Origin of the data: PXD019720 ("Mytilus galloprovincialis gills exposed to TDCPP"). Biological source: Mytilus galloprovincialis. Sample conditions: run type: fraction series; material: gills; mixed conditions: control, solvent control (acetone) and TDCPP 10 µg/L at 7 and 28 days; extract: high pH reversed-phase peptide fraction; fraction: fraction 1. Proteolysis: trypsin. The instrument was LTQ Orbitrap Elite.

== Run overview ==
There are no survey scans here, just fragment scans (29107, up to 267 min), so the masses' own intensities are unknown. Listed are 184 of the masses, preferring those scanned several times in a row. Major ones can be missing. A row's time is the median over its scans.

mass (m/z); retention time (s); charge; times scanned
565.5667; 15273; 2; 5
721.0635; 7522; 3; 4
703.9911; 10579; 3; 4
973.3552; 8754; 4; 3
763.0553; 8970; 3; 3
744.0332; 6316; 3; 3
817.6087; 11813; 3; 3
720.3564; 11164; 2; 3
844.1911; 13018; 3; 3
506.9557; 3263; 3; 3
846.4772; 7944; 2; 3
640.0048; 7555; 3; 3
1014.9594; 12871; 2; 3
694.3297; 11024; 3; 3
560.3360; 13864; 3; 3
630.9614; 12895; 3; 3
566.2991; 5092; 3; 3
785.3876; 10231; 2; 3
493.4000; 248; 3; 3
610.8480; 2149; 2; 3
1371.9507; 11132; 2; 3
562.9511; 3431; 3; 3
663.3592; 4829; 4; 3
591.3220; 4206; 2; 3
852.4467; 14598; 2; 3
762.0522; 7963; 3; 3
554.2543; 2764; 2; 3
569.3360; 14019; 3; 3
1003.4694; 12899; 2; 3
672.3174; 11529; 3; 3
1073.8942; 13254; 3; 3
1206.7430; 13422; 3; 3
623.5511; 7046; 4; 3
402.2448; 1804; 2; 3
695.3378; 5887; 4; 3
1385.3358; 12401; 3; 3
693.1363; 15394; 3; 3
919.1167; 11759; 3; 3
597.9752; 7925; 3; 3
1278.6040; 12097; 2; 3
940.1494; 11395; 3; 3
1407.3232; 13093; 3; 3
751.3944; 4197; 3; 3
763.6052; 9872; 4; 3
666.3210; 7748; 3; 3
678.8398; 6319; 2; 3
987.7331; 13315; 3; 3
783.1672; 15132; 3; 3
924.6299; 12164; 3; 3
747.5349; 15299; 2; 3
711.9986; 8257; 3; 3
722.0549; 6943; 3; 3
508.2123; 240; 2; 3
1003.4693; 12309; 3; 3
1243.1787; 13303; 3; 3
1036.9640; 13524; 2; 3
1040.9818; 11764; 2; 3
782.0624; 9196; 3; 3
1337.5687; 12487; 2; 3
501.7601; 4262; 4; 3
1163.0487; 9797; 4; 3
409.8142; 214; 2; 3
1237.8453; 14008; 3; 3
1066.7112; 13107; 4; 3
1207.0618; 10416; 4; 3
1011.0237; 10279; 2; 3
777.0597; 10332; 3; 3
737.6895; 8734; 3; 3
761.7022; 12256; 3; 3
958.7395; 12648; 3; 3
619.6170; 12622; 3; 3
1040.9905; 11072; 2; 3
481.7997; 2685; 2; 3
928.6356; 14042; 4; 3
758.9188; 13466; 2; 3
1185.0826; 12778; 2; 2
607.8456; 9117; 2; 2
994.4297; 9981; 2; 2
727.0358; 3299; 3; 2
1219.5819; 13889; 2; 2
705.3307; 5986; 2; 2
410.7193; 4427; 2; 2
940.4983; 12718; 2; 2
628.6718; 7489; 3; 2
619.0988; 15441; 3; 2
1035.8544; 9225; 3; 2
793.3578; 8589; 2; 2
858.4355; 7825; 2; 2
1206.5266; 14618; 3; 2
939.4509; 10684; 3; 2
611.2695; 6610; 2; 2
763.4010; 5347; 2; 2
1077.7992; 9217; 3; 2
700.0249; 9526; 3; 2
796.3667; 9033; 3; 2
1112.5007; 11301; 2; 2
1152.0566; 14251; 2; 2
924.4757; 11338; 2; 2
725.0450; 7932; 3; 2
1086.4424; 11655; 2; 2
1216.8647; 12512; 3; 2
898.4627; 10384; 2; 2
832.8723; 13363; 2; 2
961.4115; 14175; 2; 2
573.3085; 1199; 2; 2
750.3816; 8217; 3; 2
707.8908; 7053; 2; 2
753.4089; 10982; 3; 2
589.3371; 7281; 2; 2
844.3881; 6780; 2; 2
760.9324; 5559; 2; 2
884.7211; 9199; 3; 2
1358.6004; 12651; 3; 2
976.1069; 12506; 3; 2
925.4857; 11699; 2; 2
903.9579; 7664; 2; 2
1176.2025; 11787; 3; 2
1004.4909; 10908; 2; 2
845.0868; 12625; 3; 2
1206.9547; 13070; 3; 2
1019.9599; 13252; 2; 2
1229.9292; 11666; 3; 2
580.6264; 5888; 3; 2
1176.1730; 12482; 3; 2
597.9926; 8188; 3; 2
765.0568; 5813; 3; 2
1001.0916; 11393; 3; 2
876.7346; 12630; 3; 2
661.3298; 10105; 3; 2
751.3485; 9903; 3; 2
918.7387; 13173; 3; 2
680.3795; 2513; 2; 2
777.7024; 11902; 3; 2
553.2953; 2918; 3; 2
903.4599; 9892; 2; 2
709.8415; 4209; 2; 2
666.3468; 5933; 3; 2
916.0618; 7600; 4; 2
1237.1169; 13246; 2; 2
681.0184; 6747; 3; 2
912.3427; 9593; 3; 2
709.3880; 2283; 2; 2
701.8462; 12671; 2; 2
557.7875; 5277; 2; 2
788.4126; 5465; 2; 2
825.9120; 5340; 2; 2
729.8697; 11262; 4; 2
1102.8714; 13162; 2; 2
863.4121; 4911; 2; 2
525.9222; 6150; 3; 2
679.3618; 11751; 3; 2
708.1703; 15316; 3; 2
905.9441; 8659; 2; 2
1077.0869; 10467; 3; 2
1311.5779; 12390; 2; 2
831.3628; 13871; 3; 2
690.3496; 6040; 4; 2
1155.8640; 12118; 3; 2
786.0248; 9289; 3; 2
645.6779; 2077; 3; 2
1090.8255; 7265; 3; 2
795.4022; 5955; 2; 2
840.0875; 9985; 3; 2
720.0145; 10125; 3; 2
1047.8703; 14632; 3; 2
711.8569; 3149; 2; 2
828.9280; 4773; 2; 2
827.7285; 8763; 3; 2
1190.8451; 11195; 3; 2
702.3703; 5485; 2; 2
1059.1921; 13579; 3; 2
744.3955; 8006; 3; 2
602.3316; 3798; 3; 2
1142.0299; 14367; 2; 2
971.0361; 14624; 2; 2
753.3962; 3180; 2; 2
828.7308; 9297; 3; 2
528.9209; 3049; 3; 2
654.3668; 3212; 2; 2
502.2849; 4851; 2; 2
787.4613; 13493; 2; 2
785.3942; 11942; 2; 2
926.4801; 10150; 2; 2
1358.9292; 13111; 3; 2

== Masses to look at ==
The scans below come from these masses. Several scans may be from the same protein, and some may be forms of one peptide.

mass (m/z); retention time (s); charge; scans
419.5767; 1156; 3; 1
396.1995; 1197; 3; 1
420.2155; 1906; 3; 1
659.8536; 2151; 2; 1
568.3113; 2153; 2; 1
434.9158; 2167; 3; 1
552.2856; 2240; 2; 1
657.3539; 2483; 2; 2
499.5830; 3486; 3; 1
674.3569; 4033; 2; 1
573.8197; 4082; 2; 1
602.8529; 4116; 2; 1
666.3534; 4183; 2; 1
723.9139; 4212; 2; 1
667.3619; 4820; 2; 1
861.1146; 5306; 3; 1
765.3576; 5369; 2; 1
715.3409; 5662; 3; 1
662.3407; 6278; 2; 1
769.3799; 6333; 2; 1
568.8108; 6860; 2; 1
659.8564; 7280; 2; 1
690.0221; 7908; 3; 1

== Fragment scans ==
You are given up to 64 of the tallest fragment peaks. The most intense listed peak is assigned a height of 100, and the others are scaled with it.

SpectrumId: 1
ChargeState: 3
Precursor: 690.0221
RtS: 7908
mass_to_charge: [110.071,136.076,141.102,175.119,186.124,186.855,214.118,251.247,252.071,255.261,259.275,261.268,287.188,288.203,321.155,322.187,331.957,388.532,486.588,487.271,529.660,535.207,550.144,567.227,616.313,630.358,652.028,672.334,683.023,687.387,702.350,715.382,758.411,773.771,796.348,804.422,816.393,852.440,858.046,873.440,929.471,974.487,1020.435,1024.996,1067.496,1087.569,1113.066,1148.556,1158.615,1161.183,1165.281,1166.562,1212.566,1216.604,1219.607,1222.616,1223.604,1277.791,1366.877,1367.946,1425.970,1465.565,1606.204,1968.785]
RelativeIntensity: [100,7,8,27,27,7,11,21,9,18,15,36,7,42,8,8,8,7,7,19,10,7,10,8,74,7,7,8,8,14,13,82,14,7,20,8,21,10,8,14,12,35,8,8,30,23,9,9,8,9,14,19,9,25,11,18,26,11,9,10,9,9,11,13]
Matches:
#1 (+229.16)-EQEVHELTDQLNDIR [0.99]
Protein: CAP-Gly domain-containing protein (MGAL_10B088758, A0A8B6E8G8)
Assigned peaks: 175.119 is y(1); 288.203 is y(2); 630.358 is y(5); 758.411 is y(6); 873.440 is y(7); 974.487 is y(8); 1087.569 is y(9); 487.271 is b(2); 616.313 is b(3); 715.382 is b(4); 852.440 is b(5); 687.387 is a(4); 110.071 is imm. H

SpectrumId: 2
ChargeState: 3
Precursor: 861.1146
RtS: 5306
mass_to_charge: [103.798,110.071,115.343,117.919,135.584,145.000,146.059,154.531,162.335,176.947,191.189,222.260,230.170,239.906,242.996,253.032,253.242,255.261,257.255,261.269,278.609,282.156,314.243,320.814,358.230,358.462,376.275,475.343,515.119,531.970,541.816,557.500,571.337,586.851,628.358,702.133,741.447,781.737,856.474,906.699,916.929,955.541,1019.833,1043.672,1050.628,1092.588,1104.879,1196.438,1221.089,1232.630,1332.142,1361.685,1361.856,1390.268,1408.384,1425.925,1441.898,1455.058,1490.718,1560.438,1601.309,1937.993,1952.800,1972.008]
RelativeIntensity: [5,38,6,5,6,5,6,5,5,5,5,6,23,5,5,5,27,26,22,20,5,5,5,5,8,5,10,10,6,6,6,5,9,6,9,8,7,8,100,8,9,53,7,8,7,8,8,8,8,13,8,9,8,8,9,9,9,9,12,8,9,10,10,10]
Matches:
#1 (+229.16)-QGGVGIDVHEQENEEQQVK(+229.16) [0.99]
Protein: Microtubule-associated protein 1 (MGAL_10B001951, A0A8B6FCP0)
Assigned peaks: 376.275 is y(1); 475.343 is y(2); 1232.630 is y(8); 358.230 is b(1); 571.337 is b(4); 628.358 is b(5); 741.447 is b(6); 856.474 is b(7); 955.541 is b(8); 1092.588 is b(9); 916.929 is b(15)-H2O++; 110.071 is imm. H; 230.170 is whole tag

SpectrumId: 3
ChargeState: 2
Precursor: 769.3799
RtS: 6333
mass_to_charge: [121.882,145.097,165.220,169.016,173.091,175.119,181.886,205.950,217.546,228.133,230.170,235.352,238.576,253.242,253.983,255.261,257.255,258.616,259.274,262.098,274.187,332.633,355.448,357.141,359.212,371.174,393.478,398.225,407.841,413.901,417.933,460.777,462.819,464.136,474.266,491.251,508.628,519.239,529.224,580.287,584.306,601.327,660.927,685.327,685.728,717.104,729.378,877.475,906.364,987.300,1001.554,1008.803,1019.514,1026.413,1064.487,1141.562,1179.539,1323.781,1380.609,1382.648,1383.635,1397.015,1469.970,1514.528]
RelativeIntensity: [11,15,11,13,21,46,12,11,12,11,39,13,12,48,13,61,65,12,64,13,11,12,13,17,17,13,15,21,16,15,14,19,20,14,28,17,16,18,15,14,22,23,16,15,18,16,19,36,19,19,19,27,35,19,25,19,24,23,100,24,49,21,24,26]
Matches:
#1 (+229.16)-EC(+57.02)PLYGDELGR [0.98]
Protein: Sulfhydryl oxidase (AM593_03126, A0A409VAQ8)
Assigned peaks: 175.119 is y(1); 474.266 is y(4); 1019.514 is y(9); 1179.539 is y(10); 359.212 is b(1); 519.239 is b(2); 729.378 is b(4); 1064.487 is b(7); 491.251 is a(2); 230.170 is whole tag

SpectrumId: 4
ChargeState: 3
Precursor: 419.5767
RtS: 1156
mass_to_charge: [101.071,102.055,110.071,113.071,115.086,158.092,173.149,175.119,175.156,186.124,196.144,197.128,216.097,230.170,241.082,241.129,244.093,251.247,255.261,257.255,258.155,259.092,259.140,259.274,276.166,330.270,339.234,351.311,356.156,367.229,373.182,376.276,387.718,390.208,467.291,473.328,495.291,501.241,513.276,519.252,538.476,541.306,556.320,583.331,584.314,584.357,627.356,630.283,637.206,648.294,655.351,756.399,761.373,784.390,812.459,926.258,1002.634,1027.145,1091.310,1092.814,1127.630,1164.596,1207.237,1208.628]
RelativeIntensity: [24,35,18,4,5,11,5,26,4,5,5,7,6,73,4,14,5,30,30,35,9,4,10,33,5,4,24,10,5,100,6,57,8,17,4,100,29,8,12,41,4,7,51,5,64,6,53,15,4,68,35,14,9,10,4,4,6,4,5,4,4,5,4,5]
Matches:
#1 TRPASAAEPK(+229.16) [0.99]
Protein: Microtubule-associated protein 1 (MGAL_10B001951, A0A8B6FCP0)
Assigned peaks: 376.276 is y(1); 473.328 is y(2); 258.155 is b(2); 513.276 is b(5); 584.314 is b(6); 655.351 is b(7); 784.390 is b(8); 584.357 is y(3)-H2O; 241.129 is b(2)-NH3; 556.320 is a(6); 627.356 is a(7); 756.399 is a(8); 102.055 is imm. E; 230.170 is whole tag

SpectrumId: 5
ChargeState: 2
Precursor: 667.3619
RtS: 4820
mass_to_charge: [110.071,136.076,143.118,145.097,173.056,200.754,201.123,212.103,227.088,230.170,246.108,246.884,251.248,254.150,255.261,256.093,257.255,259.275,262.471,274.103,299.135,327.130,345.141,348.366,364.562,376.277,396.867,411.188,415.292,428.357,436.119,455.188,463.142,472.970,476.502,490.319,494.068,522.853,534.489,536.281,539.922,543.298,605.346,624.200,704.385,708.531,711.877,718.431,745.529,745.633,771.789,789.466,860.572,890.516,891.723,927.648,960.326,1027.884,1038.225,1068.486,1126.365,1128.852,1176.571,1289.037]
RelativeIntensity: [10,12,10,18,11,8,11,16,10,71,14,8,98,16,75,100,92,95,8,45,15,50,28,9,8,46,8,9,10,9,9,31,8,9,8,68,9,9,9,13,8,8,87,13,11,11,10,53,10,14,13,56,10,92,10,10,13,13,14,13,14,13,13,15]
Matches:
#1 DGTAVTAIDNK(+229.16) [0.99]
Protein: Citrate synthase (MGAL_10B048303, A0A8B6C153)
Assigned peaks: 376.277 is y(1); 490.319 is y(2); 605.346 is y(3); 718.431 is y(4); 789.466 is y(5); 890.516 is y(6); 173.056 is b(2); 274.103 is b(3); 345.141 is b(4); 256.093 is b(3)-H2O; 327.130 is b(4)-H2O; 246.108 is a(3); 201.123 is int(VT); 230.170 is whole tag

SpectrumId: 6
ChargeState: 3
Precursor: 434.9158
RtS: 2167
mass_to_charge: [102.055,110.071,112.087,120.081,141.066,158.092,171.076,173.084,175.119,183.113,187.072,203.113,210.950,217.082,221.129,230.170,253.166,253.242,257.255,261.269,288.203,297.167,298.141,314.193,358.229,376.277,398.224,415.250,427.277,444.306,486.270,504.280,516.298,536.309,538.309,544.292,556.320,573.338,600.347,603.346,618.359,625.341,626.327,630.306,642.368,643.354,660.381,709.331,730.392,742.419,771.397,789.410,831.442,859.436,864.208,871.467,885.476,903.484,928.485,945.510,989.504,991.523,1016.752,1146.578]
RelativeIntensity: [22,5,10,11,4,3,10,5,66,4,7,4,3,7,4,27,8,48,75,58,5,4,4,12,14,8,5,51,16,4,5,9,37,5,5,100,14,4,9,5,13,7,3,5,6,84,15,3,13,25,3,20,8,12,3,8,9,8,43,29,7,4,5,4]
Matches:
#1 (+229.16)-QGEVSEIRR [0.99]
Protein: Dimethylargininase (MGAL_10B057303, A0A8B6D255)
Assigned peaks: 175.119 is y(1); 444.306 is y(3); 660.381 is y(5); 945.510 is y(8); 358.229 is b(1); 415.250 is b(2); 544.292 is b(3); 643.354 is b(4); 730.392 is b(5); 859.436 is b(6); 158.092 is y(1)-NH3; 314.193 is y(2)-NH3; 427.277 is y(3)-NH3; 556.320 is y(4)-NH3; 642.368 is y(5)-H2O; 742.419 is y(6)-NH3; 871.467 is y(7)-NH3; 928.485 is y(8)-NH3; 398.224 is b(2)-NH3; 516.298 is a(3); 831.442 is a(6); 187.072 is int(GE); 217.082 is int(SE); 486.270 is int(SEIR); 102.055 is imm. E; 112.087 is imm. R-NH3; 230.170 is whole tag

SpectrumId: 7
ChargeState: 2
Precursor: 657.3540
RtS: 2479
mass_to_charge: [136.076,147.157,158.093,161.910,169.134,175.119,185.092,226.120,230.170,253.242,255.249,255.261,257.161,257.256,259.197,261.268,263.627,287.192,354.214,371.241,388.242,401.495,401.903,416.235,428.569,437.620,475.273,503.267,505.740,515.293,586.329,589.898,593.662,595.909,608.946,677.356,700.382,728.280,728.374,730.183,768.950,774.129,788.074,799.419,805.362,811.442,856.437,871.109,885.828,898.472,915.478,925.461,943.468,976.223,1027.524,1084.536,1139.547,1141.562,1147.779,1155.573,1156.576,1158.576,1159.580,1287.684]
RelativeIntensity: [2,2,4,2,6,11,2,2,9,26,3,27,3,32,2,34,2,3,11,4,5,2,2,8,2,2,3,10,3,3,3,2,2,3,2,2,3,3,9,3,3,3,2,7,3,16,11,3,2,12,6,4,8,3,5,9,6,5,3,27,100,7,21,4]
Matches:
#1 (+229.16)-GESPQAGSPVR [0.99]
Protein: Wiskott-Aldrich syndrome protein family member (MGAL_10B027900, A0A8B6DZU2)
Assigned peaks: 175.119 is y(1); 371.241 is y(3); 515.293 is y(5); 586.329 is y(6); 811.442 is y(8); 898.472 is y(9); 1027.524 is y(10); 287.192 is b(1); 416.235 is b(2); 503.267 is b(3); 728.374 is b(5); 799.419 is b(6); 856.437 is b(7); 943.468 is b(8); 158.093 is y(1)-NH3; 257.161 is y(2)-NH3; 354.214 is y(3)-NH3; 925.461 is b(8)-H2O; 259.197 is a(1); 388.242 is a(2); 475.273 is a(3); 700.382 is a(5); 915.478 is a(8); 230.170 is whole tag

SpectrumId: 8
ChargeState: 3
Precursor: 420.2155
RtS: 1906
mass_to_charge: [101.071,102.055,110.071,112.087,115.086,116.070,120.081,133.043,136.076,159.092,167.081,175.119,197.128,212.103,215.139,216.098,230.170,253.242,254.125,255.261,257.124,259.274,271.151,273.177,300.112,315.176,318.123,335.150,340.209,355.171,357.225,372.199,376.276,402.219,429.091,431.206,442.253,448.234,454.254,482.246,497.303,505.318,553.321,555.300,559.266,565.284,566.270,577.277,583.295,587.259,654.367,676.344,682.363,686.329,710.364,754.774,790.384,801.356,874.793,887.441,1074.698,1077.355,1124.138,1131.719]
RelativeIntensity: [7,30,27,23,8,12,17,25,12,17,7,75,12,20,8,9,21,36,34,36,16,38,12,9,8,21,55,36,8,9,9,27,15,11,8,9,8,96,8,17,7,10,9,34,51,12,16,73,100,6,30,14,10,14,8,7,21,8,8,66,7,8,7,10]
Matches:
#1 TNRPNVELC(+57.02)R [0.99]
Protein: Tektin (MGAL_10B025588, A0A8B6GPN2)
Assigned peaks: 175.119 is y(1); 335.150 is y(2); 448.234 is y(3); 577.277 is y(4); 676.344 is y(5); 790.384 is y(6); 887.441 is y(7); 216.098 is b(2); 372.199 is b(3); 583.295 is b(5); 682.363 is b(6); 318.123 is y(2)-NH3; 431.206 is y(3)-NH3; 559.266 is y(4)-H2O; 355.171 is b(3)-NH3; 565.284 is b(5)-H2O; 566.270 is b(5)-NH3; 555.300 is a(5); 654.367 is a(6); 212.103 is int(PN); 271.151 is int(NR); 482.246 is int(NRPN); 102.055 is imm. E; 112.087 is imm. R-NH3; 133.043 is imm. C(cam)

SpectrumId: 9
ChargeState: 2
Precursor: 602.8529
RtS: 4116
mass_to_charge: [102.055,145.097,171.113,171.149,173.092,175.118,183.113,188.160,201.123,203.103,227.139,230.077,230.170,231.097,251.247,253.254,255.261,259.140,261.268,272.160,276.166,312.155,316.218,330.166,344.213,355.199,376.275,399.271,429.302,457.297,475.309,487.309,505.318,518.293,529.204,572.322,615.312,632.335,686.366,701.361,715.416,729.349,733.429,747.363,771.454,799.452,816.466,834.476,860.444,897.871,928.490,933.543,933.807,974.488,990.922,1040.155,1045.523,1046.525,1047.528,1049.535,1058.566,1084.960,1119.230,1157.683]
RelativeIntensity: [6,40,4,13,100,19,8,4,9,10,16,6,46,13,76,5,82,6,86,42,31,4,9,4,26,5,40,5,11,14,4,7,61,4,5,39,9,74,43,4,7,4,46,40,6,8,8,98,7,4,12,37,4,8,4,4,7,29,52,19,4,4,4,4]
Matches:
#1 TAVVTEVEK(+229.16) [0.99]
Protein: Endoplasmic reticulum resident protein 29 (MGAL_10B002933, A0A8B6FHR2)
Assigned peaks: 376.275 is y(1); 505.318 is y(2); 733.429 is y(4); 834.476 is y(5); 933.543 is y(6); 173.092 is b(2); 272.160 is b(3); 487.309 is y(2)-H2O; 715.416 is y(4)-H2O; 816.466 is y(5)-H2O; 145.097 is a(2); 312.155 is int(VTE-H2O); 330.166 is int(VTE); 102.055 is imm. E; 230.170 is whole tag

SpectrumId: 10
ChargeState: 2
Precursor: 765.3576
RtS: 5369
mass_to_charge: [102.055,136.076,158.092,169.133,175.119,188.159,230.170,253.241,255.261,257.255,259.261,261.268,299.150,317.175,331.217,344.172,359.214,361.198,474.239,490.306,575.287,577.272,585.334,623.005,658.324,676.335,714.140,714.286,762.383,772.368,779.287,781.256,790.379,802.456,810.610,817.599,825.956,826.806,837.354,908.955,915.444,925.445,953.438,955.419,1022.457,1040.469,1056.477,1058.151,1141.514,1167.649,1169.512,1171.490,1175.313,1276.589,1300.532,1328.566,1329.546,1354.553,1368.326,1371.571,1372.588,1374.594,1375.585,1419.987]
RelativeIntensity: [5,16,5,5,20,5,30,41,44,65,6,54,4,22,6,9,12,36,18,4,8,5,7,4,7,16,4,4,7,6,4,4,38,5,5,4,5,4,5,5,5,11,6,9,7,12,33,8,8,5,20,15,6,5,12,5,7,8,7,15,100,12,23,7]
Matches:
#1 (+229.16)-EDTTNYSEWR [0.99]
Protein: Dimethylargininase (MGAL_10B057303, A0A8B6D255)
Assigned peaks: 175.119 is y(1); 361.198 is y(2); 577.272 is y(4); 955.419 is y(7); 1056.477 is y(8); 1171.490 is y(9); 359.214 is b(1); 474.239 is b(2); 575.287 is b(3); 676.335 is b(4); 790.379 is b(5); 953.438 is b(6); 1040.469 is b(7); 1169.512 is b(8); 158.092 is y(1)-NH3; 344.172 is y(2)-NH3; 837.354 is y(6)-NH3; 658.324 is b(4)-H2O; 772.368 is b(5)-H2O; 1022.457 is b(7)-H2O; 331.217 is a(1); 762.383 is a(5); 925.445 is a(6); 1141.514 is a(8); 102.055 is imm. E; 136.076 is imm. Y; 230.170 is whole tag

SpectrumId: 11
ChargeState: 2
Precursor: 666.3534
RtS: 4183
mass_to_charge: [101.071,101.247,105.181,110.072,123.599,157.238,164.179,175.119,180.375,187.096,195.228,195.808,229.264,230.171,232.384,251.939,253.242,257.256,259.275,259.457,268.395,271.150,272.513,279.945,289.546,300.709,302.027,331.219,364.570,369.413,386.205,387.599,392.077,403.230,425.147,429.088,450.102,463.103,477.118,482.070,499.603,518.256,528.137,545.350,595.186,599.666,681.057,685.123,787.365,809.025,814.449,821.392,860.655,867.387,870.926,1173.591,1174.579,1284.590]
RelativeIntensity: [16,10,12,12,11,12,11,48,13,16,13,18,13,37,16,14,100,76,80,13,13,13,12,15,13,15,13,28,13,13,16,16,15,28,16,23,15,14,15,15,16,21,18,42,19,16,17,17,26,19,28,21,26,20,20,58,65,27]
Matches:
#1 (+229.16)-TITPGDDVER [0.98]
Protein: CAP-Gly domain-containing protein (MGAL_10B088758, A0A8B6E8G8)
Assigned peaks: 175.119 is y(1); 403.230 is y(3); 518.256 is y(4); 787.365 is y(7); 331.219 is b(1); 545.350 is b(3); 814.449 is b(6); 386.205 is y(3)-NH3; 230.171 is whole tag

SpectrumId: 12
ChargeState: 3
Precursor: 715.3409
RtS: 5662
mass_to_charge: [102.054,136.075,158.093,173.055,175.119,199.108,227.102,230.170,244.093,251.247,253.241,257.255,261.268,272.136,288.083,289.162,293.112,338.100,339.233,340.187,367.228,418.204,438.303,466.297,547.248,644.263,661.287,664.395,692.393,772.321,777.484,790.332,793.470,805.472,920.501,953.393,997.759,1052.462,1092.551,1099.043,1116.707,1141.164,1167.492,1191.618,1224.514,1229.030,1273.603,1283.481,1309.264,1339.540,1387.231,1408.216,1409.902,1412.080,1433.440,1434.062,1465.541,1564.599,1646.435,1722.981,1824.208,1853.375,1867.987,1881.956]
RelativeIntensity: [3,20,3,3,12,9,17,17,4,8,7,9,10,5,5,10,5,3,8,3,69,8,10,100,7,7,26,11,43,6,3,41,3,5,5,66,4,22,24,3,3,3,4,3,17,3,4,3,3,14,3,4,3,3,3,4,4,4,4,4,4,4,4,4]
Matches:
#1 (+229.16)-HVPEIDGDVYENEENR [0.99]
Protein: thiopurine S-methyltransferase (MGAL_10B062599, A0A8B6DL36)
Assigned peaks: 175.119 is y(1); 289.162 is y(2); 418.204 is y(3); 547.248 is y(4); 661.287 is y(5); 790.332 is y(6); 953.393 is y(7); 1052.462 is y(8); 1167.492 is y(9); 1224.514 is y(10); 1339.540 is y(11); 367.228 is b(1); 466.297 is b(2); 692.393 is b(4); 805.472 is b(5); 920.501 is b(6); 1092.551 is b(8); 1191.618 is b(9); 158.093 is y(1)-NH3; 272.136 is y(2)-NH3; 644.263 is y(5)-NH3; 772.321 is y(6)-H2O; 339.233 is a(1); 438.303 is a(2); 664.395 is a(4); 777.484 is a(5); 173.055 is int(DG); 199.108 is int(PE-CO); 227.102 is int(PE); 244.093 is int(EN); 288.083 is int(DGD); 293.112 is int(YE); 340.187 is int(PEI); 102.054 is imm. E; 136.075 is imm. Y; 230.170 is whole tag

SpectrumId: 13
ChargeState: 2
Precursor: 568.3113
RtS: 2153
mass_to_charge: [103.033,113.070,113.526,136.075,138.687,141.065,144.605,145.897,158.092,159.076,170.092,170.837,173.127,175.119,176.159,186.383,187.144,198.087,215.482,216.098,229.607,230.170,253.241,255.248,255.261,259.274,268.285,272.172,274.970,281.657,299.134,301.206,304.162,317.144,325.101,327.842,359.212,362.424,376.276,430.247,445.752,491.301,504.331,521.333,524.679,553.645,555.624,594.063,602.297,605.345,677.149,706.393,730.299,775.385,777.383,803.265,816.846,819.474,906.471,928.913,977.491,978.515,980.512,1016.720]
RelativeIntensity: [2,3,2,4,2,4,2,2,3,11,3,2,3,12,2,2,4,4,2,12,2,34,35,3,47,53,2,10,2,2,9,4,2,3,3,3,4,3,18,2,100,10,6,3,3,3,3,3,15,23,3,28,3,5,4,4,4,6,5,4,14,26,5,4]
Matches:
#1 TGGTLTNDK(+229.16) [0.99]
Protein: galactosylgalactosylxylosylprotein 3-beta-glucuronosyltransferase (MGAL_10B077013, A0A8B6EC82)
Assigned peaks: 376.276 is y(1); 491.301 is y(2); 605.345 is y(3); 706.393 is y(4); 819.474 is y(5); 159.076 is b(2); 216.098 is b(3); 317.144 is b(4); 141.065 is b(2)-H2O; 198.087 is b(3)-H2O; 299.134 is b(4)-H2O; 230.170 is whole tag

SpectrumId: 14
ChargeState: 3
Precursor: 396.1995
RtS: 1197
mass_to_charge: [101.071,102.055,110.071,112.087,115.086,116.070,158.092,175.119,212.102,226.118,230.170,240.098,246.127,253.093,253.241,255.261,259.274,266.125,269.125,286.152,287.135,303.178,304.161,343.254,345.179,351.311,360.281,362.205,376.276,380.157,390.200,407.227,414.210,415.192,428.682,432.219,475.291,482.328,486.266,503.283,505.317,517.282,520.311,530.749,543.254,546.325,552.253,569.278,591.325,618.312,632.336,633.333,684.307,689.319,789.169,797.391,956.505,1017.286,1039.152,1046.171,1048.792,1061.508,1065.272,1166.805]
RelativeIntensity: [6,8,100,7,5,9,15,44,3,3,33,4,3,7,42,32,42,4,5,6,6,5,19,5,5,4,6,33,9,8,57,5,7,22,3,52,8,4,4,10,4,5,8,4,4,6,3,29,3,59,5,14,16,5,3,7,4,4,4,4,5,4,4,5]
Matches:
#1 (+229.16)-C(+57.02)IDHQER [0.99]
Protein: Uncharacterized protein (MGAL_10B085029, A0A8B6CNI5)
Assigned peaks: 175.119 is y(1); 304.161 is y(2); 432.219 is y(3); 569.278 is y(4); 684.307 is y(5); 797.391 is y(6); 390.200 is b(1); 503.283 is b(2); 618.312 is b(3); 158.092 is y(1)-NH3; 286.152 is y(2)-H2O; 287.135 is y(2)-NH3; 414.210 is y(3)-H2O; 415.192 is y(3)-NH3; 552.253 is y(4)-NH3; 362.205 is a(1); 475.291 is a(2); 253.093 is int(DH); 266.125 is int(HQ); 101.071 is imm. Q; 102.055 is imm. E; 110.071 is imm. H; 112.087 is imm. R-NH3; 230.170 is whole tag

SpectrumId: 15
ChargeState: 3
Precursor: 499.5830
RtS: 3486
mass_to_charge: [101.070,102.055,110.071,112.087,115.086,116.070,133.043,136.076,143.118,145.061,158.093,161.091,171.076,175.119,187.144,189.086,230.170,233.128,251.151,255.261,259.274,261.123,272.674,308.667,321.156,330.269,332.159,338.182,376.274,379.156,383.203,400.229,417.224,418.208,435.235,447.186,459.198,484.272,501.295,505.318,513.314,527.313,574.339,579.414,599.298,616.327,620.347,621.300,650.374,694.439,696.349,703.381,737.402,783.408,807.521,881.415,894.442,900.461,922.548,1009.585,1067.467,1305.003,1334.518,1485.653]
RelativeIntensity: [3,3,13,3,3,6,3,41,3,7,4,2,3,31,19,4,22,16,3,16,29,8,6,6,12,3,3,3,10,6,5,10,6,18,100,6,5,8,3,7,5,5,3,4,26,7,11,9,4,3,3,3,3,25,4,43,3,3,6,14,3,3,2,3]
Matches:
#1 (+229.16)-RDDPYADPYR [0.99]
Protein: RRM domain-containing protein (MGAL_10B020971, A0A8B6BZT7)
Assigned peaks: 175.119 is y(1); 338.182 is y(2); 435.235 is y(3); 621.300 is y(5); 881.415 is y(7); 501.295 is b(2); 251.151 is b(2)++; 616.327 is b(3); 308.667 is b(3)++; 158.093 is y(1)-NH3; 321.156 is y(2)-NH3; 417.224 is y(3)-H2O; 418.208 is y(3)-NH3; 484.272 is b(2)-NH3; 599.298 is b(3)-NH3; 696.349 is b(4)-NH3; 233.128 is int(PY-CO); 261.123 is int(PY); 332.159 is int(PYA); 447.186 is int(DPYA); 112.087 is imm. R-NH3; 136.076 is imm. Y; 230.170 is whole tag

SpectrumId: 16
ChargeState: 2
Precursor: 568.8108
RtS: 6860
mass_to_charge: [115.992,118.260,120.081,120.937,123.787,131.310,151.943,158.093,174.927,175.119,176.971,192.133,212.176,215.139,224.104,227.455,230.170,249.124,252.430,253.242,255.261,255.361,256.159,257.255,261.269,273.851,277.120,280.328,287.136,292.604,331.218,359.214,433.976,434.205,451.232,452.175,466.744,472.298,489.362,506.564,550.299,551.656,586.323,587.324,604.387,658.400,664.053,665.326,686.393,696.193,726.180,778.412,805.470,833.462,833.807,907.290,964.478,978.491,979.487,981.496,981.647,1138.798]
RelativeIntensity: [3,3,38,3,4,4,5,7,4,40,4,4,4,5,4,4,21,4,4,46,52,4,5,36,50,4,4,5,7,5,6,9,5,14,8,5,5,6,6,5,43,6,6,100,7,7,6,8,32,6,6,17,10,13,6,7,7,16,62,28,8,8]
Matches:
#1 (+229.16)-EIDVFER [0.99]
Protein: Centrosome and spindle pole-associated protein 1 (MGAL_10B019542, A0A8B6C2U8)
Assigned peaks: 175.119 is y(1); 451.232 is y(3); 550.299 is y(4); 665.326 is y(5); 778.412 is y(6); 359.214 is b(1); 472.298 is b(2); 587.324 is b(3); 686.393 is b(4); 833.462 is b(5); 158.093 is y(1)-NH3; 287.136 is y(2)-NH3; 434.205 is y(3)-NH3; 331.218 is a(1); 658.400 is a(4); 805.470 is a(5); 249.124 is int(FE-CO); 277.120 is int(FE); 120.081 is imm. F; 230.170 is whole tag

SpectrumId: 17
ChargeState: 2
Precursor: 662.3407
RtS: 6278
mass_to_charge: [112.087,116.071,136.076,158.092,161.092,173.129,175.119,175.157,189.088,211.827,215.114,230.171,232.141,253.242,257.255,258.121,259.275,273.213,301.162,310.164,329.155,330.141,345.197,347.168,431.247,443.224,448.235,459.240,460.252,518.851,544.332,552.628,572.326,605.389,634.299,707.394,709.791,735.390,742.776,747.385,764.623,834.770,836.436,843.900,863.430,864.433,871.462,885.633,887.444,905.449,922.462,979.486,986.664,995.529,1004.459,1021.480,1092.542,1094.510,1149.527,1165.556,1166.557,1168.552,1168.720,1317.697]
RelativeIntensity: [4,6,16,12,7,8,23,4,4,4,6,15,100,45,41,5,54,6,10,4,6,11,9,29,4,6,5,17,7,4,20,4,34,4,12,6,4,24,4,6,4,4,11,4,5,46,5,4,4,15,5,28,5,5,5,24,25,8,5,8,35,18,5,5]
Matches:
#1 (+229.16)-DGGLYELN(+0.98)GR [0.99]
Protein: ubiquitinyl hydrolase 1 (MGAL_10B076172, A0A8B6BPP0)
Assigned peaks: 175.119 is y(1); 232.141 is y(2); 347.168 is y(3); 460.252 is y(4); 922.462 is y(8); 979.486 is y(9); 345.197 is b(1); 459.240 is b(3); 572.326 is b(4); 735.390 is b(5); 864.433 is b(6); 1092.542 is b(8); 158.092 is y(1)-NH3; 215.114 is y(2)-NH3; 329.155 is y(3)-H2O; 330.141 is y(3)-NH3; 443.224 is y(4)-NH3; 431.247 is a(3); 544.332 is a(4); 707.394 is a(5); 836.436 is a(6); 112.087 is imm. R-NH3; 136.076 is imm. Y; 230.171 is whole tag

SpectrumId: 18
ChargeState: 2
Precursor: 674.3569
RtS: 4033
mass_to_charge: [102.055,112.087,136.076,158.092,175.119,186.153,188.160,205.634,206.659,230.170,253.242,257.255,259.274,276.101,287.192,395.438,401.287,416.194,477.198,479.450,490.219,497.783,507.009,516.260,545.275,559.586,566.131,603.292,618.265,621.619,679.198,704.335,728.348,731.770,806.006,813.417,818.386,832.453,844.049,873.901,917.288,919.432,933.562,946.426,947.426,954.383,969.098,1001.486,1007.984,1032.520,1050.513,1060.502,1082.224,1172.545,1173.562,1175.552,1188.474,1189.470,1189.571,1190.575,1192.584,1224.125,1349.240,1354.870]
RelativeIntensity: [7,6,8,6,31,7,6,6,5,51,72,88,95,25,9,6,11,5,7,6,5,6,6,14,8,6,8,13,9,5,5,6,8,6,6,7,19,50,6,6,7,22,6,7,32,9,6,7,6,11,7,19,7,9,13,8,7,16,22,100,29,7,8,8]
Matches:
#1 (+229.16)-GNDSTNELIR [0.99]
Protein: Centrosomal protein CEP95 (MGAL_10B065525, A0A8B6G3M3)
Assigned peaks: 175.119 is y(1); 401.287 is y(3); 832.453 is y(7); 287.192 is b(1); 516.260 is b(3); 603.292 is b(4); 704.335 is b(5); 818.386 is b(6); 947.426 is b(7); 1060.502 is b(8); 158.092 is y(1)-NH3; 919.432 is a(7); 1032.520 is a(8); 102.055 is imm. E; 112.087 is imm. R-NH3; 230.170 is whole tag

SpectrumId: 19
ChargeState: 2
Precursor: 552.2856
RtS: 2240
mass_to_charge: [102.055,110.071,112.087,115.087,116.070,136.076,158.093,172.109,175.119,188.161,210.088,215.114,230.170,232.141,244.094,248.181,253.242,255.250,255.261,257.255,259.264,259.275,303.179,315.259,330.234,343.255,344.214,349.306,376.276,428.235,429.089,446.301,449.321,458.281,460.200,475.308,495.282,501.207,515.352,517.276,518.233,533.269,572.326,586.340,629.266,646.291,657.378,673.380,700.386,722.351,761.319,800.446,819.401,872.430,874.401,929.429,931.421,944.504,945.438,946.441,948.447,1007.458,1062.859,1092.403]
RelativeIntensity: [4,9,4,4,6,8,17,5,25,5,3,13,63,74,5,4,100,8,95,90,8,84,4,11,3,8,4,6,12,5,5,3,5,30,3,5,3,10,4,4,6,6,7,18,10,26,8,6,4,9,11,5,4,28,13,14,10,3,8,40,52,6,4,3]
Matches:
#1 (+229.16)-LDQNGDGR [0.99]
Protein: EF-hand domain-containing protein (MGAL_10B022822, A0A8B6HUJ9)
Assigned peaks: 175.119 is y(1); 232.141 is y(2); 518.233 is y(5); 646.291 is y(6); 761.319 is y(7); 343.255 is b(1); 458.281 is b(2); 586.340 is b(3); 700.386 is b(4); 872.430 is b(6); 158.093 is y(1)-NH3; 215.114 is y(2)-NH3; 501.207 is y(5)-NH3; 629.266 is y(6)-NH3; 315.259 is a(1); 112.087 is imm. R-NH3; 230.170 is whole tag

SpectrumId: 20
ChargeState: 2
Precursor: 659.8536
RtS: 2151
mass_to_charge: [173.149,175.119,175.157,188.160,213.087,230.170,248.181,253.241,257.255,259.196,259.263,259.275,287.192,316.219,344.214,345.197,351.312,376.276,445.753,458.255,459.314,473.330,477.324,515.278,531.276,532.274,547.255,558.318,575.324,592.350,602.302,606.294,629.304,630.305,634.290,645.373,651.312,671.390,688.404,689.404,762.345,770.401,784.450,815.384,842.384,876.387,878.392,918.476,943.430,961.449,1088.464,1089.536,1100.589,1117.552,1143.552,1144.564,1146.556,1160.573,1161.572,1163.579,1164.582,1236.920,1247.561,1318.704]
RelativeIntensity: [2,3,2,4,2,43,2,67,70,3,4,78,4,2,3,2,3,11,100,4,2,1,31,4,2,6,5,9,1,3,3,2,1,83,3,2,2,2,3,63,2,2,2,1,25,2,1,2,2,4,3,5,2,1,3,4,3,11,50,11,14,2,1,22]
Matches:
#1 (+229.16)-GGGGGDPDTK(+229.16) [0.99]
Protein: Splicing factor, arginine/serine-rich 7 (MGAL_10B074313, A0A8B6DCD8)
Assigned peaks: 376.276 is y(1); 477.324 is y(2); 592.350 is y(3); 689.404 is y(4); 918.476 is y(7); 287.192 is b(1); 344.214 is b(2); 458.255 is b(4); 515.278 is b(5); 630.305 is b(6); 842.384 is b(8); 943.430 is b(9); 459.314 is y(2)-H2O; 575.324 is y(3)-NH3; 671.390 is y(4)-H2O; 259.196 is a(1); 316.219 is a(2); 1318.704 is p; 230.170 is whole tag

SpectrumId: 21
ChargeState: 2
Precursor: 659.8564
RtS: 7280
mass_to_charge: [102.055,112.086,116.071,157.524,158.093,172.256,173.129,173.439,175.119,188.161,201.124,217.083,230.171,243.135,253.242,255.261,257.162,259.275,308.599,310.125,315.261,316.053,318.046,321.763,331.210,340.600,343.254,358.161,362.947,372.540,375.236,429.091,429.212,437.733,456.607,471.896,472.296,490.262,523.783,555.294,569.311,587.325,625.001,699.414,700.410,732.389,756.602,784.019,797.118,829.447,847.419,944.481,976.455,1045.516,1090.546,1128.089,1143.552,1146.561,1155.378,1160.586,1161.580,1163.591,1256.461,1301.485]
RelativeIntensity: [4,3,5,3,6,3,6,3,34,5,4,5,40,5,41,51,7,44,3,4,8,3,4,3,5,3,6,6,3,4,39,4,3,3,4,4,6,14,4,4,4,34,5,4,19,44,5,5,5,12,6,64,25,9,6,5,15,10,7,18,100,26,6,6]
Matches:
#1 (+229.16)-IEDLEDTVR [0.99]
Protein: CAP-Gly domain-containing protein (MGAL_10B088758, A0A8B6E8G8)
Assigned peaks: 175.119 is y(1); 375.236 is y(3); 490.262 is y(4); 732.389 is y(6); 847.419 is y(7); 976.455 is y(8); 343.254 is b(1); 472.296 is b(2); 587.325 is b(3); 700.410 is b(4); 829.447 is b(5); 944.481 is b(6); 1045.516 is b(7); 158.093 is y(1)-NH3; 257.162 is y(2)-NH3; 569.311 is b(3)-H2O; 315.261 is a(1); 358.161 is int(EDL); 102.055 is imm. E; 112.086 is imm. R-NH3; 230.171 is whole tag

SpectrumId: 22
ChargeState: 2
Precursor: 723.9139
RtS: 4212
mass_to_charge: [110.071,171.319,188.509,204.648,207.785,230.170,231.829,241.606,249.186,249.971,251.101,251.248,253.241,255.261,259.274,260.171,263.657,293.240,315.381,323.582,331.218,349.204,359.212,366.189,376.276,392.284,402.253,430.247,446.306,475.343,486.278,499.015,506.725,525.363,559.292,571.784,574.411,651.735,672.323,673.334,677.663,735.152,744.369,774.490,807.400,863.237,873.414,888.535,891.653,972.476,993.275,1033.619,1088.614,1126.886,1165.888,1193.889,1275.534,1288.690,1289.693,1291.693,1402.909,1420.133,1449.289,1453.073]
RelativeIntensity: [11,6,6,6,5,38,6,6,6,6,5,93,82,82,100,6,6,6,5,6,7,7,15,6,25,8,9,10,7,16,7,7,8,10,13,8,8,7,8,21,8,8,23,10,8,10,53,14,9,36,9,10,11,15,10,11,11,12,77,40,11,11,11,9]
Matches:
#1 (+229.16)-EAENAEVVK(+229.16) [0.99]
Protein: Uncharacterized protein (MGAL_10B040954, A0A8B6HK15)
Assigned peaks: 376.276 is y(1); 475.343 is y(2); 574.411 is y(3); 774.490 is y(5); 888.535 is y(6); 1088.614 is y(8); 359.212 is b(1); 430.247 is b(2); 559.292 is b(3); 673.334 is b(4); 744.369 is b(5); 873.414 is b(6); 972.476 is b(7); 331.218 is a(1); 402.253 is a(2); 230.170 is whole tag

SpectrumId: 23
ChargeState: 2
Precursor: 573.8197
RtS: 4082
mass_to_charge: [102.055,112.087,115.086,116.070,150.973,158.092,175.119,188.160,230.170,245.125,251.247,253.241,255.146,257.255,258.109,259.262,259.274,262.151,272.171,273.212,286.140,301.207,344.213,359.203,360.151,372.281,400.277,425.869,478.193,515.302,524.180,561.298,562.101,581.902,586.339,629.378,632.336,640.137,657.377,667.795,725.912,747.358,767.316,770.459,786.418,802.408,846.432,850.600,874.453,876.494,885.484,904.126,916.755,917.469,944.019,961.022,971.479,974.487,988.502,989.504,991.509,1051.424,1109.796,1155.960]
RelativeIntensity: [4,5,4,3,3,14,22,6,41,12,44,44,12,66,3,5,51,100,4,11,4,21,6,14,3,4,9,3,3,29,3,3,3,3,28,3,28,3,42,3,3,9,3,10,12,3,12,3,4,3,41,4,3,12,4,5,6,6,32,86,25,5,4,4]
Matches:
#1 (+229.16)-AVDAAIDSR [0.99]
Protein: Intraflagellar transport protein 172 (MGAL_10B023766, A0A8B6CL25)
Assigned peaks: 175.119 is y(1); 262.151 is y(2); 561.298 is y(5); 632.336 is y(6); 747.358 is y(7); 846.432 is y(8); 301.207 is b(1); 400.277 is b(2); 515.302 is b(3); 586.339 is b(4); 657.377 is b(5); 770.459 is b(6); 885.484 is b(7); 158.092 is y(1)-NH3; 245.125 is y(2)-NH3; 360.151 is y(3)-NH3; 273.212 is a(1); 372.281 is a(2); 629.378 is a(5); 258.109 is int(DAA); 286.140 is int(VDA); 112.087 is imm. R-NH3; 230.170 is whole tag

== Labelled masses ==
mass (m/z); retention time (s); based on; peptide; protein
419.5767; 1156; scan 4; TRPASAAEPK(+229.16); Microtubule-associated protein 1 (A0A8B6FCP0)
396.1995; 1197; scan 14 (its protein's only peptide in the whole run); (+229.16)-C(+57.02)IDHQER; Uncharacterized protein (A0A8B6CNI5) (rests on one peptide)
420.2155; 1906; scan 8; TNRPNVELC(+57.02)R; Tektin (A0A8B6GPN2)
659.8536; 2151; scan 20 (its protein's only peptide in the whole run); (+229.16)-GGGGGDPDTK(+229.16); Splicing factor, arginine/serine-rich 7 (A0A8B6DCD8) (rests on one peptide)
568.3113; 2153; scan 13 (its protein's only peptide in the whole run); TGGTLTNDK(+229.16); galactosylgalactosylxylosylprotein 3-beta-glucuronosyltransferase (A0A8B6EC82) (rests on one peptide)
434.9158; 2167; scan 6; (+229.16)-QGEVSEIRR; Dimethylargininase (A0A8B6D255)
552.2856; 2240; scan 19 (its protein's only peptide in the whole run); (+229.16)-LDQNGDGR; EF-hand domain-containing protein (A0A8B6HUJ9) (rests on one peptide)
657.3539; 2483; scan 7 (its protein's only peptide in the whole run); (+229.16)-GESPQAGSPVR; Wiskott-Aldrich syndrome protein family member (A0A8B6DZU2) (rests on one peptide)
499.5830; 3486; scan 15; (+229.16)-RDDPYADPYR; RRM domain-containing protein (A0A8B6BZT7)
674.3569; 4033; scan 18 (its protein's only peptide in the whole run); (+229.16)-GNDSTNELIR; Centrosomal protein CEP95 (A0A8B6G3M3) (rests on one peptide)
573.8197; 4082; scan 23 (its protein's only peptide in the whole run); (+229.16)-AVDAAIDSR; Intraflagellar transport protein 172 (A0A8B6CL25) (rests on one peptide)
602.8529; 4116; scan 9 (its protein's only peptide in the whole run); TAVVTEVEK(+229.16); Endoplasmic reticulum resident protein 29 (A0A8B6FHR2) (rests on one peptide)
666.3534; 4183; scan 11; (+229.16)-TITPGDDVER; CAP-Gly domain-containing protein (A0A8B6E8G8)
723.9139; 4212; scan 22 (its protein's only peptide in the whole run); (+229.16)-EAENAEVVK(+229.16); Uncharacterized protein (A0A8B6HK15) (rests on one peptide)
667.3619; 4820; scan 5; DGTAVTAIDNK(+229.16); Citrate synthase (A0A8B6C153)
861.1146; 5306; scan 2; (+229.16)-QGGVGIDVHEQENEEQQVK(+229.16); Microtubule-associated protein 1 (A0A8B6FCP0)
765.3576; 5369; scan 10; (+229.16)-EDTTNYSEWR; Dimethylargininase (A0A8B6D255)
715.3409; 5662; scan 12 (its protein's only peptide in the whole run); (+229.16)-HVPEIDGDVYENEENR; thiopurine S-methyltransferase (A0A8B6DL36) (rests on one peptide)
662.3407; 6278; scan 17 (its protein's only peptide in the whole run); (+229.16)-DGGLYELN(+0.98)GR; ubiquitinyl hydrolase 1 (A0A8B6BPP0) (rests on one peptide)
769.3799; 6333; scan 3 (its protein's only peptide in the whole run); (+229.16)-EC(+57.02)PLYGDELGR; Sulfhydryl oxidase (A0A409VAQ8) (rests on one peptide)
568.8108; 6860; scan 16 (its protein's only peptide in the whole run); (+229.16)-EIDVFER; Centrosome and spindle pole-associated protein 1 (A0A8B6C2U8) (rests on one peptide)
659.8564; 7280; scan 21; (+229.16)-IEDLEDTVR; CAP-Gly domain-containing protein (A0A8B6E8G8)
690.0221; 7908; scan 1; (+229.16)-EQEVHELTDQLNDIR; CAP-Gly domain-containing protein (A0A8B6E8G8)

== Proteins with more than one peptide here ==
- Scans 1, 11 and 21: 3 peptides of CAP-Gly domain-containing protein (MGAL_10B088758, A0A8B6E8G8). These scans cover residues 791-800, 812-820 and 830-844 of its 1690 residues.
- Scans 2 and 4: 2 peptides of Microtubule-associated protein 1 (MGAL_10B001951, A0A8B6FCP0). These scans cover residues 1140-1158 and 1373-1382 of its 1529 residues.
- Scans 6 and 10: 2 peptides of Dimethylargininase (MGAL_10B057303, A0A8B6D255). These scans cover residues 97-105 and 292-301 of its 303 residues.